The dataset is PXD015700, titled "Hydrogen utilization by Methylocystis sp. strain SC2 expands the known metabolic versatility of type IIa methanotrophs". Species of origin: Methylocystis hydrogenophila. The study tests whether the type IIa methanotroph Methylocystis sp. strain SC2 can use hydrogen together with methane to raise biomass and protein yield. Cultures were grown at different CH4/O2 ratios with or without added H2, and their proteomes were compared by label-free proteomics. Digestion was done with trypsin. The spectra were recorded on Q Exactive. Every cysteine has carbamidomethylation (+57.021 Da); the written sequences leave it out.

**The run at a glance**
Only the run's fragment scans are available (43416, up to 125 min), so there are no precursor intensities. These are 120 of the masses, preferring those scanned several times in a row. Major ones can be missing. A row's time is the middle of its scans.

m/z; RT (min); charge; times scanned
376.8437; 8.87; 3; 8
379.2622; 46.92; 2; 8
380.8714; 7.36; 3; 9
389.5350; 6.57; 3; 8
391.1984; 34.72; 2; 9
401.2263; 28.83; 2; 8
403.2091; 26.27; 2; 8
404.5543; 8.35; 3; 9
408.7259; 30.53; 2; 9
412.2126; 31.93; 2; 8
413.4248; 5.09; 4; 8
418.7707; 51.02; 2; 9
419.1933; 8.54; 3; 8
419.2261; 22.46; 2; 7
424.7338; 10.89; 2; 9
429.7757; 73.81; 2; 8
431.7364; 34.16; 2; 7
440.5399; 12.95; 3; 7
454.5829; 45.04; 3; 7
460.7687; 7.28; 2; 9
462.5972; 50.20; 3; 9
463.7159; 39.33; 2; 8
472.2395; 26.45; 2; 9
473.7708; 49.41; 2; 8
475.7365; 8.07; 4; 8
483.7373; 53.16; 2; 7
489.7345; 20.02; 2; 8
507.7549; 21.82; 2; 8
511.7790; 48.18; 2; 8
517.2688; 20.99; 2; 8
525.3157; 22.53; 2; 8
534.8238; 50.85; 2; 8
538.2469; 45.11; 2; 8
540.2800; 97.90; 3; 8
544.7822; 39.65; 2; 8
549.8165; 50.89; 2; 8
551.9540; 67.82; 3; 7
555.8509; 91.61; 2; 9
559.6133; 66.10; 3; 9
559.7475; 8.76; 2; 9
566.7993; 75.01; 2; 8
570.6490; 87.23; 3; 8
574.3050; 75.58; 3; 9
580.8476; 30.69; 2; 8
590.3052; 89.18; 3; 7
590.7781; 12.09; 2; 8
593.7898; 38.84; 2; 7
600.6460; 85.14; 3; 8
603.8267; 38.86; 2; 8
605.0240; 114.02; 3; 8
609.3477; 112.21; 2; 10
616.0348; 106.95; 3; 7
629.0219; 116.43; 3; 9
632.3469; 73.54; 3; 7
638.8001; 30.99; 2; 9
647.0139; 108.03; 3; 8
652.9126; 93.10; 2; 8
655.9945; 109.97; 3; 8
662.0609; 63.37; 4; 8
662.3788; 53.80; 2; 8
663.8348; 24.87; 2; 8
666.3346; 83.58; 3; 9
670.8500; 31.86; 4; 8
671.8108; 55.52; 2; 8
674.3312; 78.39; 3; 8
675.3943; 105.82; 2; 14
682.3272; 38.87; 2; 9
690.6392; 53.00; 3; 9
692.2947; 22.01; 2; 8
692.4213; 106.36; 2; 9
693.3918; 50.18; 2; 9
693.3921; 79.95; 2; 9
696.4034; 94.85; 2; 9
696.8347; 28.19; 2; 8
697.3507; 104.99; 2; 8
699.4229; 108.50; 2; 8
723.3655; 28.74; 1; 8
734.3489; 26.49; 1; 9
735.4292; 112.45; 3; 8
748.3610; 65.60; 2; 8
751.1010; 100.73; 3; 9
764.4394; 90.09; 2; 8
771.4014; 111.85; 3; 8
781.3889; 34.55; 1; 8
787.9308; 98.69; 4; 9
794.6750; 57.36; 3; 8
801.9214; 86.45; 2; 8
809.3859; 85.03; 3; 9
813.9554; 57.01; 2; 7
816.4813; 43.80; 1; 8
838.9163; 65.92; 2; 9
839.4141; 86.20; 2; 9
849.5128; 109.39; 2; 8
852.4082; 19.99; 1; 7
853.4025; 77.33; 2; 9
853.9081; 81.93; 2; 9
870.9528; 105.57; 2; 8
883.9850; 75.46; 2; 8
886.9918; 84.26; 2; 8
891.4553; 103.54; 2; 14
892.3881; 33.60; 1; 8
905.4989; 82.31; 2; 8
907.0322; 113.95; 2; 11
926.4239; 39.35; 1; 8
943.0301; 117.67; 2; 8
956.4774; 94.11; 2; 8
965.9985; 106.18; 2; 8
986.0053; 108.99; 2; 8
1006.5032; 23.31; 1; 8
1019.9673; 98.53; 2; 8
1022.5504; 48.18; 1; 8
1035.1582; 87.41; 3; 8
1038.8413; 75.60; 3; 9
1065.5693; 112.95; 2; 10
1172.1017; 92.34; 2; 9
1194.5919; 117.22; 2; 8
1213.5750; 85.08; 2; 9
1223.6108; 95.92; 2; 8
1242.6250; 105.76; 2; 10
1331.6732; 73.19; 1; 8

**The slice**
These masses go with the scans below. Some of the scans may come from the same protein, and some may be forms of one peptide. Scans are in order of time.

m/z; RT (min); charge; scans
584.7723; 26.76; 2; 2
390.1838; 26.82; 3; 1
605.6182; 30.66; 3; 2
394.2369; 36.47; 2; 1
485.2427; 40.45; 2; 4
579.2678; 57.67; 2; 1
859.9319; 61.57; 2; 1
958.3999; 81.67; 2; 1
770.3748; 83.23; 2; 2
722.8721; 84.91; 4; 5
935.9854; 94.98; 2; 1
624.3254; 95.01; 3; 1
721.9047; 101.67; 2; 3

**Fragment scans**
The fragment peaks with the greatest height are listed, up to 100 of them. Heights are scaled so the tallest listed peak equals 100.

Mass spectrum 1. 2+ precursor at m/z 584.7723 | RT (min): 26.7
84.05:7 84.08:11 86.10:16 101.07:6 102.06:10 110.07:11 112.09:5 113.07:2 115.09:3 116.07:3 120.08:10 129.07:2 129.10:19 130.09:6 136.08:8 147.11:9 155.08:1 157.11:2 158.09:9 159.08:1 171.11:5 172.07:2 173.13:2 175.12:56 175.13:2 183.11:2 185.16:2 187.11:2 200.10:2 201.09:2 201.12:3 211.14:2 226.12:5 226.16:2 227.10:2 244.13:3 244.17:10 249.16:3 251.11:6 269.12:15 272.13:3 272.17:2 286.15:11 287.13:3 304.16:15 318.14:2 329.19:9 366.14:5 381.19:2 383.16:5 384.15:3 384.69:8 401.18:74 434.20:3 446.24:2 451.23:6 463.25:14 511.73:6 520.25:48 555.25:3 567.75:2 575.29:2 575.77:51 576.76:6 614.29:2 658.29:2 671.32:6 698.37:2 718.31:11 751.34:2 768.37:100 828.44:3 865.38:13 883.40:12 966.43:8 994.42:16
Proposed peptide: ERDPGYFER, probability 99%
From: Carbonic anhydrase (EHO51_11995, A0A3G8MAP9, Methylocystis rosea)
Peak labels:
84.05 → imm. E-H2O
102.06 → a1
112.09 → imm. R-NH3
120.08 → imm. F
136.08 → imm. Y
155.08 → internal-PG
157.11 → y1-H2O
158.09 → y1-NH3
175.12 → y1
269.12 → b2-NH3
272.13 → internal-RD
286.15 → b2
287.13 → y2-NH3
304.16 → y2
318.14 → internal-PGY
383.16 → b3-H2O
384.15 → b3-NH3
384.69 → y6^2+
401.18 → b3
434.20 → y3-NH3
451.23 → y3
511.73 → y8-NH3^2+
520.25 → y8^2+
555.25 → b5
575.77 → prec-H2O^2+
614.29 → y4
671.32 → y5
718.31 → b6
751.34 → y6-NH3
768.37 → y6
865.38 → b7
883.40 → y7
966.43 → a8
994.42 → b8

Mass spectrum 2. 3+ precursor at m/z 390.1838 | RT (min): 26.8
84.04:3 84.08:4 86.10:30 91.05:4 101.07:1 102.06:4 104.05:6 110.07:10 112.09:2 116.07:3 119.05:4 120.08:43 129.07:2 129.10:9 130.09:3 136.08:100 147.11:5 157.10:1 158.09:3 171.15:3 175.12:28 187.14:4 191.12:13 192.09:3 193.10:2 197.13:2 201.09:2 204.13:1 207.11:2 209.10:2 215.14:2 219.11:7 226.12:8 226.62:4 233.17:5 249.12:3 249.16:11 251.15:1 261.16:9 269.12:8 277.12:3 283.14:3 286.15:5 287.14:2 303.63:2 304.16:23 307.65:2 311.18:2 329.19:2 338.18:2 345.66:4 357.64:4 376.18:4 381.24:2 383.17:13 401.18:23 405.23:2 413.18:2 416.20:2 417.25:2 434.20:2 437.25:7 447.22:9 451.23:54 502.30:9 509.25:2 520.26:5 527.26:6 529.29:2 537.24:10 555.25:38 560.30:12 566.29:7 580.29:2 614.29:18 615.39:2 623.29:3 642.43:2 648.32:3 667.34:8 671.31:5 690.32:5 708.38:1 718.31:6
The same neutral mass as scan 1, at another charge and at about the same time. The peaks in common include that scan's b5, b6, y1, y2, y3, y4, y5 and y8^2+.
Proposed peptide: ERDPGYFER, probability 99%
From: Carbonic anhydrase (EHO51_11995, A0A3G8MAP9, Methylocystis rosea)
Peak labels:
84.04 → imm. E-H2O
102.06 → a1
112.09 → imm. R-NH3
120.08 → imm. F
136.08 → imm. Y
158.09 → y1-NH3
175.12 → y1
192.09 → b3-H2O^2+
201.09 → b3^2+
226.12 → y3^2+
249.12 → internal-FE-CO
269.12 → b2-NH3
277.12 → internal-FE
286.15 → b2
287.14 → y2-NH3
304.16 → y2
307.65 → y4^2+
383.17 → b3-H2O
401.18 → b3
434.20 → y3-NH3
451.23 → y3
520.26 → y8^2+
527.26 → a5
537.24 → b5-H2O
555.25 → b5
614.29 → y4
671.31 → y5
690.32 → a6
718.31 → b6

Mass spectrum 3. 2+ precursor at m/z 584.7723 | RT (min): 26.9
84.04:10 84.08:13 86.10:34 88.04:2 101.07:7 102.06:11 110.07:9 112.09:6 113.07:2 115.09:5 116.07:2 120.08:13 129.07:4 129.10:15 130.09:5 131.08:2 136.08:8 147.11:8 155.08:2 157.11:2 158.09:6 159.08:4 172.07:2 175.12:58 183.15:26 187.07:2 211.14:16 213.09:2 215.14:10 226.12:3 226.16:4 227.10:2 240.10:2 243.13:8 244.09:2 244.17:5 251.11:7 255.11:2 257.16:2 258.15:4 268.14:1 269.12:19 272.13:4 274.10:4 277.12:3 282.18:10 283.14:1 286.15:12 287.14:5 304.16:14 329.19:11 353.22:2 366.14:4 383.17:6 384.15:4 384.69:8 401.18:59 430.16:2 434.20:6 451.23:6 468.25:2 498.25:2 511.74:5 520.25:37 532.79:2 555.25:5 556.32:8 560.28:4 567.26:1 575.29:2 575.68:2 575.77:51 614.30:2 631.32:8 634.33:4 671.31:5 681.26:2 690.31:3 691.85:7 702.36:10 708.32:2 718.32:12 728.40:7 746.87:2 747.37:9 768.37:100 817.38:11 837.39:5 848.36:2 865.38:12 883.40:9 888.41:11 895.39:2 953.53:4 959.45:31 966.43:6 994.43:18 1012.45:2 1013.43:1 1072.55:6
Same precursor as scan 1 and at about the same time. Recurring here: that scan's y2, y3, y4, y5, y6, y6^2+, y7 and y8^2+.
Proposed peptide: ERDPGYFER, probability 99%
From: Carbonic anhydrase (EHO51_11995, A0A3G8MAP9, Methylocystis rosea)
Peak labels:
84.04 → imm. E-H2O
88.04 → imm. D
102.06 → a1
112.09 → imm. R-NH3
120.08 → imm. F
136.08 → imm. Y
155.08 → internal-PG
157.11 → y1-H2O
158.09 → y1-NH3
175.12 → y1
213.09 → internal-DP
268.14 → b2-H2O
269.12 → b2-NH3
272.13 → internal-RD
277.12 → internal-FE
286.15 → b2
287.14 → y2-NH3
304.16 → y2
383.17 → b3-H2O
384.15 → b3-NH3
384.69 → y6^2+
401.18 → b3
434.20 → y3-NH3
451.23 → y3
511.74 → y8-NH3^2+
520.25 → y8^2+
555.25 → b5
575.77 → prec-H2O^2+
614.30 → y4
671.31 → y5
718.32 → b6
768.37 → y6
837.39 → a7
848.36 → b7-NH3
865.38 → b7
883.40 → y7
966.43 → a8
994.43 → b8

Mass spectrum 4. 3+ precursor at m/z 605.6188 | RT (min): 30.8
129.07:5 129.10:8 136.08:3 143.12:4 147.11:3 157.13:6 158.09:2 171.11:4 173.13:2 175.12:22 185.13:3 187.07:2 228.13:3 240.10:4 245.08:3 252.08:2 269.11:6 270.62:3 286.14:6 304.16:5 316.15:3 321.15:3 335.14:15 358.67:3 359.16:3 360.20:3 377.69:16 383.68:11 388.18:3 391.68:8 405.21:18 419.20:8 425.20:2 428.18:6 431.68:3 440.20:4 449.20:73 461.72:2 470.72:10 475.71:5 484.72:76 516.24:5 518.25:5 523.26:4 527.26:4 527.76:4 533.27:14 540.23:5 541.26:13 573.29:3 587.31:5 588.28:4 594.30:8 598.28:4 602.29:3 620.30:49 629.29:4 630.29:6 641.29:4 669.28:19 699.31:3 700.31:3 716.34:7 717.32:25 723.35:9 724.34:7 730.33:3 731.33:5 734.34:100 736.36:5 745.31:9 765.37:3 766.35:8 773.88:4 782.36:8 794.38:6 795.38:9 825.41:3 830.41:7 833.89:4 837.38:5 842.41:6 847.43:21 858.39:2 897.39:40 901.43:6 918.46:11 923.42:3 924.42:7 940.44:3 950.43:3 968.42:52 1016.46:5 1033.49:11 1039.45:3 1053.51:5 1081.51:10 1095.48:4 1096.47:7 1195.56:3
Proposed peptide: MHRDEIDALNSQTER, probability 99%
From: Carbonic anhydrase (EHO51_11995, A0A3G8MAP9, Methylocystis rosea)
Peak labels:
157.13 → internal-AL-CO
158.09 → y1-NH3
175.12 → y1
185.13 → internal-AL
187.07 → internal-DA
228.13 → internal-LN
245.08 → internal-DE
269.11 → b2
270.62 → b4^2+
304.16 → y2
335.14 → b5^2+
358.67 → y6-H2O^2+
359.16 → y6-NH3^2+
388.18 → y3-NH3
391.68 → b6^2+
405.21 → y3
425.20 → b3
440.20 → b7-H2O^2+
449.20 → b7^2+
475.71 → b8-H2O^2+
484.72 → b8^2+
516.24 → y4-NH3
533.27 → y4
540.23 → b4
541.26 → b9^2+
598.28 → b10^2+
602.29 → y5-H2O
620.30 → y5
641.29 → a5
669.28 → b5
716.34 → y6-H2O
717.32 → y6-NH3
734.34 → y6
765.37 → y13-NH3^2+
773.88 → y13^2+
782.36 → b6
830.41 → y7-NH3
833.89 → y14-NH3^2+
842.41 → y14^2+
847.43 → y7
897.39 → b7
901.43 → y8-NH3
918.46 → y8
940.44 → a8
968.42 → b8
1016.46 → y9-NH3
1033.49 → y9
1053.51 → a9
1081.51 → b9
1195.56 → b10

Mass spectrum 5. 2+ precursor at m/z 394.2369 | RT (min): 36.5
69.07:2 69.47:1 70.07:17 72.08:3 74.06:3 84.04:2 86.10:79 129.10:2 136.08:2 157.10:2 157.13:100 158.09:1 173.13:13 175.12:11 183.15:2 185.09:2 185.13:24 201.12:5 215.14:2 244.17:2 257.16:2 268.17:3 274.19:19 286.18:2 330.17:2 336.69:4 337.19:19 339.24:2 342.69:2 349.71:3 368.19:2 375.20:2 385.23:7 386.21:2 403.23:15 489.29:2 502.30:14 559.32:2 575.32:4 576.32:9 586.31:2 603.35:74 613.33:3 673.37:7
Proposed peptide: AITVEVR, probability 98%
From: Succinate dehydrogenase flavoprotein subunit (F7D13_03225, A0ABX6EER9, Methylocystis rosea)
Peak labels:
72.08 → imm. V
74.06 → imm. T
84.04 → imm. E-H2O
86.10 → imm. L/I
157.13 → a2
158.09 → y1-NH3
173.13 → internal-TV-CO
175.12 → y1
185.13 → b2
201.12 → internal-TV
215.14 → internal-IT
257.16 → y2-NH3
268.17 → b3-H2O
274.19 → y2
286.18 → b3
330.17 → internal-TVE
349.71 → y6-H2O^2+
385.23 → prec-H2O^2+
386.21 → y3-NH3
403.23 → y3
502.30 → y4
586.31 → y5-NH3
603.35 → y5

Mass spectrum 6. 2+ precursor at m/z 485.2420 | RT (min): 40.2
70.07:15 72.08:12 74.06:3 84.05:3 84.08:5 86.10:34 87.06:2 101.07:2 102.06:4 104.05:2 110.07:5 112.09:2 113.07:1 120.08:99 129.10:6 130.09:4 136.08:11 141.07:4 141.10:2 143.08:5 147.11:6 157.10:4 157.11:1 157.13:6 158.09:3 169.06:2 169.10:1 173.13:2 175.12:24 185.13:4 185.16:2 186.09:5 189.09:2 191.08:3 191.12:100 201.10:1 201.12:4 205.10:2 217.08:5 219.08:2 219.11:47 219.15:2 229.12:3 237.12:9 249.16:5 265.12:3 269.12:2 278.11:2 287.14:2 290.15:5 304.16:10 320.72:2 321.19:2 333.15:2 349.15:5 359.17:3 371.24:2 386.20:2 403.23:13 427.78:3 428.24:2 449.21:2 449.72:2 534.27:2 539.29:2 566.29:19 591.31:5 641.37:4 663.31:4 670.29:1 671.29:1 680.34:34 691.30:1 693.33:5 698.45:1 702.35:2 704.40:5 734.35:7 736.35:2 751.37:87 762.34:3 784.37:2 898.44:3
Proposed peptide: AFNAIYDR, probability 90%; or AFNAYIDR, probability 5%
Two adjacent residues could be the other way round.
From: Efflux pump membrane transporter (LMG27198_31020, A0A9W6GWG3, Methylocystis echinoides)
Peak labels for the leading candidate:
86.10 → imm. L/I
87.06 → imm. N
112.09 → imm. R-NH3
120.08 → imm. F
136.08 → imm. Y
157.11 → y1-H2O
157.13 → internal-AI-CO
158.09 → y1-NH3
175.12 → y1
185.13 → internal-AI
186.09 → internal-NA
191.12 → a2
201.10 → b2-H2O
219.11 → b2
290.15 → y2
333.15 → b3
449.72 → y7^2+
566.29 → y4
663.31 → b6-NH3
680.34 → b6
734.35 → y6-NH3
751.37 → y6
898.44 → y7

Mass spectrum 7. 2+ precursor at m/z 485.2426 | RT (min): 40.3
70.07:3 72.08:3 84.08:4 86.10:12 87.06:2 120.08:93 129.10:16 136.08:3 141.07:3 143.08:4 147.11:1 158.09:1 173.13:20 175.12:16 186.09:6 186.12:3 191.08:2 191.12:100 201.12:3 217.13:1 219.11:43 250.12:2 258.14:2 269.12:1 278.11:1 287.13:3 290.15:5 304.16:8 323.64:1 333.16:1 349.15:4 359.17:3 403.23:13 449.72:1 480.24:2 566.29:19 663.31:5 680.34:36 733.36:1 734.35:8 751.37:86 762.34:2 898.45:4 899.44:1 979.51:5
The same precursor as scan 6 and at about the same time. Shared peaks include that scan's b3, b6, y1, y2, y4, y6, y7 and y7^2+.
Proposed peptide: AFNAIYDR, probability 95%
From: Efflux pump membrane transporter (LMG27198_31020, A0A9W6GWG3, Methylocystis echinoides)
Peak labels:
86.10 → imm. L/I
87.06 → imm. N
120.08 → imm. F
136.08 → imm. Y
158.09 → y1-NH3
175.12 → y1
186.09 → internal-NA
191.12 → a2
219.11 → b2
290.15 → y2
333.16 → b3
449.72 → y7^2+
566.29 → y4
663.31 → b6-NH3
680.34 → b6
733.36 → y6-H2O
734.35 → y6-NH3
751.37 → y6
898.45 → y7

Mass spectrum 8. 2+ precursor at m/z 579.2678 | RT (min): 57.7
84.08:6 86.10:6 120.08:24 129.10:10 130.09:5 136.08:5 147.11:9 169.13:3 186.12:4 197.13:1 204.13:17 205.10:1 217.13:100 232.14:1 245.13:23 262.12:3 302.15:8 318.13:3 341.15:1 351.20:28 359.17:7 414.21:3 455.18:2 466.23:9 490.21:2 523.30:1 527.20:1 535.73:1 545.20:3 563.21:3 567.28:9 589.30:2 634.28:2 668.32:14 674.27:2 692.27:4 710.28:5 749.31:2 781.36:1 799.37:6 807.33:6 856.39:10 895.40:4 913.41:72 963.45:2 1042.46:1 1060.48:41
Proposed peptide: PFGGMTTDFGK, probability 99%
From: a variant or close relative of Succinate dehydrogenase flavoprotein subunit (F7D13_03225, A0ABX6EER9, Methylocystis rosea)
Peak labels:
84.08 → imm. K-NH3
120.08 → imm. F
129.10 → y1-H2O
130.09 → y1-NH3
147.11 → y1
186.12 → y2-H2O
204.13 → y2
205.10 → internal-FG
217.13 → a2
245.13 → b2
262.12 → internal-FGG
302.15 → b3
318.13 → internal-TTD
351.20 → y3
359.17 → b4
466.23 → y4
490.21 → b5
567.28 → y5
668.32 → y6
781.36 → y7-H2O
799.37 → y7
807.33 → b8
856.39 → y8
895.40 → y9-H2O
913.41 → y9
1042.46 → y10-H2O
1060.48 → y10

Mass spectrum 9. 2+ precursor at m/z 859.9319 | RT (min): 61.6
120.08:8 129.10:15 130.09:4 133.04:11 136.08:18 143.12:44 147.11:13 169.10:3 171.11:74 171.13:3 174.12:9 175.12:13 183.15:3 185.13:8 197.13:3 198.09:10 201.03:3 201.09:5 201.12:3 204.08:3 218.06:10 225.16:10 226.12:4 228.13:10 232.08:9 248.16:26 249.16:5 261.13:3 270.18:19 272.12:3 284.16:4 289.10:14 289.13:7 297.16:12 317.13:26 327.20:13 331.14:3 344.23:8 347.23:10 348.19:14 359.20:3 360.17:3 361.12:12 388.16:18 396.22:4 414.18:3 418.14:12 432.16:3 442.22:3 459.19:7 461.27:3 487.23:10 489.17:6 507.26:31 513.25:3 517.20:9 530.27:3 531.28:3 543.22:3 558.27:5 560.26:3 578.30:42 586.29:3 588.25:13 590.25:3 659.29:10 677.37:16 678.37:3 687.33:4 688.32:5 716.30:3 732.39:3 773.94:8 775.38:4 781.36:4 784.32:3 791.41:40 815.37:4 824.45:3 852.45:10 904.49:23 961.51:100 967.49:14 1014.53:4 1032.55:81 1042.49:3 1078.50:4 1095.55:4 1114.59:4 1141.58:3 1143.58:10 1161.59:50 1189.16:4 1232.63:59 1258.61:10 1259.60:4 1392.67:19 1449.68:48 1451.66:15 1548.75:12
Proposed peptide: AVVGCAEAGLNVACVTK, probability 99%
From: Succinate dehydrogenase flavoprotein subunit (F7D13_03225, A0ABX6EER9, Methylocystis rosea)
Peak labels:
129.10 → y1-H2O
130.09 → y1-NH3
133.04 → imm. C(cam)
143.12 → a2
147.11 → y1
171.11 → b2
201.09 → internal-AE
201.12 → internal-VT
204.08 → internal-CA-CO
218.06 → internal-GC
228.13 → internal-LN
232.08 → internal-CA
248.16 → y2
270.18 → b3
272.12 → internal-AEA
289.10 → internal-GCA
317.13 → internal-VGC
327.20 → b4
331.14 → internal-VAC
347.23 → y3
361.12 → internal-CAE
388.16 → internal-VGCA
418.14 → internal-GCAE
432.16 → internal-CAEA
487.23 → b5
507.26 → y4
558.27 → b6
578.30 → y5
677.37 → y6
688.32 → y13-NH3^2+
791.41 → y7
815.37 → b9
904.49 → y8
961.51 → y9
1032.55 → y10
1042.49 → b11
1141.58 → b12
1143.58 → y11-H2O
1161.59 → y11
1232.63 → y12
1392.67 → y13
1449.68 → y14
1548.75 → y15

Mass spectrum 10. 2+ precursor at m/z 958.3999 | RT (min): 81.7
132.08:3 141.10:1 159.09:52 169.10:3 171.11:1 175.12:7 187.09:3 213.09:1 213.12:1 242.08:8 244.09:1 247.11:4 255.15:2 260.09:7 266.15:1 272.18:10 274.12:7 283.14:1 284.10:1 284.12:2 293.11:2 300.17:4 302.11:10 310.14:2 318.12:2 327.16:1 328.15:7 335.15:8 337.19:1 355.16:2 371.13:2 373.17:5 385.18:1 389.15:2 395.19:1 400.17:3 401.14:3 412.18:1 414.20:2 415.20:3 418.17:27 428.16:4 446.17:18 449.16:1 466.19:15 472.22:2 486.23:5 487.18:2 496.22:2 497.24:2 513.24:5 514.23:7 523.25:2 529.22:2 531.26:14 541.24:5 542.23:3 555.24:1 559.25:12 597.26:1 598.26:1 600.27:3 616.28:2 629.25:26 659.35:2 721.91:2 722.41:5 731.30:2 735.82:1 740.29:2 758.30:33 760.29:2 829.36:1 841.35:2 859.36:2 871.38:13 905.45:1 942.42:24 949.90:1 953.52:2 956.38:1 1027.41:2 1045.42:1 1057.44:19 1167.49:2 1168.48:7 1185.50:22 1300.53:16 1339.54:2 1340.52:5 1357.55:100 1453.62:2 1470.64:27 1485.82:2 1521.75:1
Proposed peptide: GSDWLGDQDAIEYMCR, probability 99%
From: Succinate dehydrogenase flavoprotein subunit (F7D13_03225, A0ABX6EER9, Methylocystis rosea)
Peak labels:
159.09 → imm. W
171.11 → internal-LG
175.12 → y1
242.08 → b3-H2O
244.09 → internal-DQ
260.09 → b3
272.18 → internal-WL-CO
274.12 → internal-DW-CO
293.11 → internal-EY
300.17 → internal-WL
302.11 → internal-DW
318.12 → y2-NH3
335.15 → y2
371.13 → internal-SDW-H2O
389.15 → internal-SDW
414.20 → internal-LGDQ
415.20 → internal-DWL
418.17 → a4
428.16 → b4-H2O
446.17 → b4
449.16 → y3-NH3
466.19 → y3
472.22 → internal-DWLG
529.22 → y8^2+
531.26 → a5
541.24 → b5-H2O
559.25 → b5
598.26 → b6-H2O
616.28 → b6
629.25 → y4
731.30 → b7
735.82 → y12^2+
740.29 → y5-H2O
758.30 → y5
841.35 → b8-H2O
859.36 → b8
871.38 → y6
942.42 → y7
1027.41 → b10-H2O
1045.42 → b10
1057.44 → y8
1167.49 → y9-H2O
1168.48 → y9-NH3
1185.50 → y9
1300.53 → y10
1339.54 → y11-H2O
1340.52 → y11-NH3
1357.55 → y11
1453.62 → y12-NH3
1470.64 → y12

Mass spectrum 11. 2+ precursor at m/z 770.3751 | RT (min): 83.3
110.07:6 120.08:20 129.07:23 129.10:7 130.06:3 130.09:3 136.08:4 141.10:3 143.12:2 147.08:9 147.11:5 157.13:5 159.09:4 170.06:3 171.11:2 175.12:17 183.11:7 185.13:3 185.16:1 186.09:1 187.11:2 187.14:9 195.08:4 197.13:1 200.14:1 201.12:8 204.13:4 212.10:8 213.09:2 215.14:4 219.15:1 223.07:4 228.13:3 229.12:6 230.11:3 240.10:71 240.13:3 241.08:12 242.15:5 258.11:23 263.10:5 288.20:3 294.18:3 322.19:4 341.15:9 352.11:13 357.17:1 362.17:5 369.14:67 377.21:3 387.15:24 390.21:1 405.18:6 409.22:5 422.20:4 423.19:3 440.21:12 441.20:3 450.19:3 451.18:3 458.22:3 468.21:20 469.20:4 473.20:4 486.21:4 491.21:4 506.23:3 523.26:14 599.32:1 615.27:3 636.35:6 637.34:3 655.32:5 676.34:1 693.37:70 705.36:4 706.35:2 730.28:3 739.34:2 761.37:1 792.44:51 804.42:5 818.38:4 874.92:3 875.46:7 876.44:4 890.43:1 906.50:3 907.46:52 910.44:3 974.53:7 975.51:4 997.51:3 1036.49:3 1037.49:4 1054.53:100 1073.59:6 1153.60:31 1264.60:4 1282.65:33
Proposed peptide: EQEVFDVGLNSFR, probability 99%
From: Uncharacterized protein (EHO51_01065, A0A3G8M0H8, Methylocystis rosea)
Peak labels:
120.08 → imm. F
143.12 → internal-GL-CO
171.11 → internal-GL
175.12 → y1
200.14 → internal-LN-CO
201.12 → internal-EV-CO
228.13 → internal-LN
229.12 → internal-EV
230.11 → a2
240.10 → b2-H2O
241.08 → b2-NH3
258.11 → b2
263.10 → internal-FD
322.19 → y2
357.17 → internal-QEV
362.17 → internal-VFD
369.14 → b3-H2O
387.15 → b3
409.22 → y3
468.21 → b4-H2O
486.21 → b4
523.26 → y4
636.35 → y5
676.34 → y6-NH3
693.37 → y6
761.37 → prec-H2O^2+
792.44 → y7
907.46 → y8
1054.53 → y9
1153.60 → y10
1282.65 → y11

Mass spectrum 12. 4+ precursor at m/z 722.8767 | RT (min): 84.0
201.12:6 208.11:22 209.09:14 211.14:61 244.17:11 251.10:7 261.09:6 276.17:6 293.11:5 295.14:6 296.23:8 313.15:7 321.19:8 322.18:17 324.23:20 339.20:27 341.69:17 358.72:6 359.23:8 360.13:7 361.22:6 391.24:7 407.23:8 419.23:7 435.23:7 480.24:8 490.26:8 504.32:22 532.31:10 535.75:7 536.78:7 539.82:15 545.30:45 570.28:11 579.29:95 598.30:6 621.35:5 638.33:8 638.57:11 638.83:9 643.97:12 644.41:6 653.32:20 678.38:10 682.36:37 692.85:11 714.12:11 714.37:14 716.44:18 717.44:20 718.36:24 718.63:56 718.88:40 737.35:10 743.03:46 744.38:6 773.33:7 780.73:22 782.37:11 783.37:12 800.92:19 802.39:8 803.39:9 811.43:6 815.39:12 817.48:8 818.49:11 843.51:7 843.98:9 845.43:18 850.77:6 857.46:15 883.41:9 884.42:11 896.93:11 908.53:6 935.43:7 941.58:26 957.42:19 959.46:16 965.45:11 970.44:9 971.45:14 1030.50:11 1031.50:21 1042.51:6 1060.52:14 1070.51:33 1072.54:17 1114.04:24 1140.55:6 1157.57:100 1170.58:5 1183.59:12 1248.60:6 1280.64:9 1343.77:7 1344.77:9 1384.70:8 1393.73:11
Proposed peptide: QPIPIIPTVHYNMGGIPTNYHGEALR, probability 99%
From: Succinate dehydrogenase flavoprotein subunit (F7D13_03225, A0ABX6EER9, Methylocystis rosea)
Peak labels:
201.12 → internal-TV
208.11 → b2-H2O
209.09 → b2-NH3
211.14 → internal-PI
295.14 → internal-PTN-H2O
313.15 → internal-PTN
321.19 → b3-H2O
322.18 → b3-NH3
324.23 → internal-IPI
339.20 → b3
341.69 → y6^2+
360.13 → internal-NMGG
419.23 → b4-NH3
435.23 → internal-PTVH
480.24 → y8^2+
532.31 → b5-NH3
539.82 → b10-H2O^2+
545.30 → y5
570.28 → y10-H2O^2+
579.29 → y10^2+
598.30 → internal-PTVHY
621.35 → b11-H2O^2+
638.33 → y23^4+
638.57 → y23^4+ M+1
638.83 → y23^4+ M+2
643.97 → y17^3+
644.41 → b6-H2O
678.38 → b12-H2O^2+
682.36 → y6
692.85 → y13^2+
718.63 → prec-NH3^4+
718.88 → prec-NH3^4+ M+1
743.03 → y20^3+
780.73 → y21^3+
800.92 → b15-H2O^2+
815.39 → y15^2+
845.43 → y7
850.77 → y23^3+
857.46 → b16-H2O^2+
896.93 → y16^2+
941.58 → b9-H2O
959.46 → y8
965.45 → y17^2+
1042.51 → y9-H2O
1060.52 → y9
1114.04 → y20^2+
1140.55 → y10-NH3
1157.57 → y10
1170.58 → y21^2+
1384.70 → y13

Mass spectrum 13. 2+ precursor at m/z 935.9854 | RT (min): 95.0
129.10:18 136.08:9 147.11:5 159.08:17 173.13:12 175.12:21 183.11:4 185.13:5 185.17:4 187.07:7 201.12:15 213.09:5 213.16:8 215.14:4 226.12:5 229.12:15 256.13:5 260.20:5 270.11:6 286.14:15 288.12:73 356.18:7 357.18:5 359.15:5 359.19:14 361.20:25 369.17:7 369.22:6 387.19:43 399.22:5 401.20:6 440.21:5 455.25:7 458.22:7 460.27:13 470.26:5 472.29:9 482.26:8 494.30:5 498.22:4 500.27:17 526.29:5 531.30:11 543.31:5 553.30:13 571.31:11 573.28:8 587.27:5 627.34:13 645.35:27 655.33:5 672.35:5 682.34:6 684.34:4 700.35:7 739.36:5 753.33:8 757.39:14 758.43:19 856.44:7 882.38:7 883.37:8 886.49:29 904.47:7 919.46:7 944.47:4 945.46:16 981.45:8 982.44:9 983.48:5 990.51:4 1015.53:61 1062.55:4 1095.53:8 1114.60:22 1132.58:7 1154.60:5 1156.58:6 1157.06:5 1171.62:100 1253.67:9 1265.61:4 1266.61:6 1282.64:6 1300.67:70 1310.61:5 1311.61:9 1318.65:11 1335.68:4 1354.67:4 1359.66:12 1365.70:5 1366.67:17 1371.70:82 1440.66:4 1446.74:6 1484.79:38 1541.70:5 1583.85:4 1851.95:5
Proposed peptide: TGEVLAEGVEQINAVWR, probability 99%
From: Succinate dehydrogenase flavoprotein subunit (F7D13_03225, A0ABX6EER9, Methylocystis rosea)
Peak labels:
159.08 → b2
175.12 → y1
185.13 → internal-LA
185.17 → internal-VL-CO
187.07 → internal-GE
201.12 → internal-EV-CO
213.16 → internal-VL
229.12 → internal-EV
270.11 → b3-H2O
286.14 → internal-GEV
288.12 → b3
357.18 → internal-VEQ
359.19 → a4
361.20 → y2
369.17 → b4-H2O
387.19 → b4
399.22 → internal-GEVL
460.27 → y3
470.26 → internal-VEQI
482.26 → b5-H2O
500.27 → b5
531.30 → y4
543.31 → a6
553.30 → b6-H2O
571.31 → b6
645.35 → y5
672.35 → a7
682.34 → b7-H2O
700.35 → b7
739.36 → b8-H2O
758.43 → y6
856.44 → b9
886.49 → y7
1015.53 → y8
1095.53 → b11-H2O
1114.60 → y9
1154.60 → y10-NH3
1171.62 → y10
1300.67 → y11
1354.67 → y12-NH3
1371.70 → y12
1484.79 → y13
1583.85 → y14

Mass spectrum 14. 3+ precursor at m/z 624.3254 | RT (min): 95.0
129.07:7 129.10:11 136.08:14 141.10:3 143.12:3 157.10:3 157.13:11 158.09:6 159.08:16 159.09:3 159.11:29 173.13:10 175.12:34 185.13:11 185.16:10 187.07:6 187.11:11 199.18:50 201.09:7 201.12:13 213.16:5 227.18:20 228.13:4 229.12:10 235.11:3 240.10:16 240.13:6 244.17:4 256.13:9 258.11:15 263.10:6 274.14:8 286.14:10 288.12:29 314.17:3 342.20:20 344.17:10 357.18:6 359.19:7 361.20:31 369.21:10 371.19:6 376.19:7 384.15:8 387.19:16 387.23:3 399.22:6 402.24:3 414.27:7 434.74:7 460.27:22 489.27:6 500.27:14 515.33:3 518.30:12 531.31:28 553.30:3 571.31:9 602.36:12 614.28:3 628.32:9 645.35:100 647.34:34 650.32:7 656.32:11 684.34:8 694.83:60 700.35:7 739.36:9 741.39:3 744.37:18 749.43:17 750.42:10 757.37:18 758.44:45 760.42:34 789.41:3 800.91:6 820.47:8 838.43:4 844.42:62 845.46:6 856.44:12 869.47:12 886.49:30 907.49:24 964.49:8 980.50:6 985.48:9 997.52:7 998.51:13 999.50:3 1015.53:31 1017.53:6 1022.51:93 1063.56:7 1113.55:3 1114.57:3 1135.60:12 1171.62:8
The same neutral mass as scan 13, in a different charge state and at about the same time. Shared peaks include scan 13's y2, y3, y4, y5, y6, y7, y8 and y10.
Proposed peptide: TGEVLAEGVEQINAVWR, probability 99%
From: Succinate dehydrogenase flavoprotein subunit (F7D13_03225, A0ABX6EER9, Methylocystis rosea)
Peak labels:
158.09 → y1-NH3
159.08 → b2
159.09 → imm. W
175.12 → y1
240.10 → internal-AEG-H2O
258.11 → internal-AEG
286.14 → internal-GEV
288.12 → b3
314.17 → internal-LAE
342.20 → internal-EVL
344.17 → y2-NH3
357.18 → internal-VEQ
359.19 → a4
361.20 → y2
371.19 → internal-EQI
387.19 → b4
399.22 → internal-GEVL
460.27 → y3
500.27 → b5
531.31 → y4
553.30 → b6-H2O
571.31 → b6
628.32 → y5-NH3
645.35 → y5
700.35 → b7
739.36 → b8-H2O
741.39 → y6-NH3
757.37 → b8
758.44 → y6
838.43 → b9-H2O
856.44 → b9
869.47 → y7-NH3
886.49 → y7
985.48 → b10
997.52 → y8-H2O
998.51 → y8-NH3
1015.53 → y8
1113.55 → b11
1171.62 → y10

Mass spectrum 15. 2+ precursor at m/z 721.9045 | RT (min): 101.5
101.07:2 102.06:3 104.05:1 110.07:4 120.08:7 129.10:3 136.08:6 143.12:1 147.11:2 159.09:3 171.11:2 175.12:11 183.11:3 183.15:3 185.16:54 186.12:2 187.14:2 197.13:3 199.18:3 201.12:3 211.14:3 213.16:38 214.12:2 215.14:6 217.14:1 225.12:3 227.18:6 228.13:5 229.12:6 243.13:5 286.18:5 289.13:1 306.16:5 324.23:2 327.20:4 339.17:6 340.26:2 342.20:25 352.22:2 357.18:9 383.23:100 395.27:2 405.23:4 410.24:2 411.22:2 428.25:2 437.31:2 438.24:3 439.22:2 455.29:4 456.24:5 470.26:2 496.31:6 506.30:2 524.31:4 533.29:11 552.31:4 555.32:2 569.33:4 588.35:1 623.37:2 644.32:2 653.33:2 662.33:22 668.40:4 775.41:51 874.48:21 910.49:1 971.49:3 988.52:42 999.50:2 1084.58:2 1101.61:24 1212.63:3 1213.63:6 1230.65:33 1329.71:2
Proposed peptide: LVEINVIEQVMR, probability 99%
From: Carbonic anhydrase (EHO51_11995, A0A3G8MAP9, Methylocystis rosea)
Peak labels:
101.07 → imm. Q
102.06 → imm. E
104.05 → imm. M
175.12 → y1
185.16 → a2
186.12 → internal-NV-CO
201.12 → internal-VE-CO
213.16 → b2
214.12 → internal-NV
215.14 → internal-EI-CO
225.12 → internal-EI-H2O
228.13 → internal-IN
229.12 → internal-VE
243.13 → internal-EI
289.13 → y2-NH3
306.16 → y2
327.20 → internal-INV
339.17 → internal-EIN-H2O
342.20 → b3
357.18 → internal-EIN
405.23 → y3
455.29 → b4
456.24 → internal-VEIN
470.26 → internal-VIEQ
533.29 → y4
552.31 → b5-NH3
569.33 → b5
644.32 → y5-H2O
662.33 → y5
668.40 → b6
775.41 → y6
874.48 → y7
988.52 → y8
1084.58 → y9-NH3
1101.61 → y9
1212.63 → y10-H2O
1213.63 → y10-NH3
1230.65 → y10
1329.71 → y11

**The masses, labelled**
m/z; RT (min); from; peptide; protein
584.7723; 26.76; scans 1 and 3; ERDPGYFER; Carbonic anhydrase (A0A3G8MAP9)
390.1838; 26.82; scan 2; ERDPGYFER; Carbonic anhydrase (A0A3G8MAP9)
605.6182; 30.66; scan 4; MHRDEIDALNSQTER; Carbonic anhydrase (A0A3G8MAP9)
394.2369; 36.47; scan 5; AITVEVR; Succinate dehydrogenase flavoprotein subunit (A0ABX6EER9)
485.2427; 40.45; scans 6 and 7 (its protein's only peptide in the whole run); AFNAIYDR; Efflux pump membrane transporter (A0A9W6GWG3) (rests on one peptide)
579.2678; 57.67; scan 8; PFGGMTTDFGK; a variant or close relative of Succinate dehydrogenase flavoprotein subunit (A0ABX6EER9)
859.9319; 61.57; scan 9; AVVGCAEAGLNVACVTK; Succinate dehydrogenase flavoprotein subunit (A0ABX6EER9)
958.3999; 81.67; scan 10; GSDWLGDQDAIEYMCR; Succinate dehydrogenase flavoprotein subunit (A0ABX6EER9)
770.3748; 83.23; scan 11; EQEVFDVGLNSFR; Uncharacterized protein (A0A3G8M0H8)
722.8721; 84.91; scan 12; QPIPIIPTVHYNMGGIPTNYHGEALR; Succinate dehydrogenase flavoprotein subunit (A0ABX6EER9)
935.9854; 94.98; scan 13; TGEVLAEGVEQINAVWR; Succinate dehydrogenase flavoprotein subunit (A0ABX6EER9)
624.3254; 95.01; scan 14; TGEVLAEGVEQINAVWR; Succinate dehydrogenase flavoprotein subunit (A0ABX6EER9)
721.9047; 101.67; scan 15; LVEINVIEQVMR; Carbonic anhydrase (A0A3G8MAP9)

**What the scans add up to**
- Scans 1, 2, 3, 4 and 15: 3 peptides of Carbonic anhydrase (EHO51_11995, A0A3G8MAP9, Methylocystis rosea). These scans cover residues 20-28, 131-145 and 149-160 of its 215 residues.
- Scans 5, 8, 9, 10, 12, 13 and 14: 6 peptides of Succinate dehydrogenase flavoprotein subunit (F7D13_03225, A0ABX6EER9, Methylocystis rosea) or of its close relatives.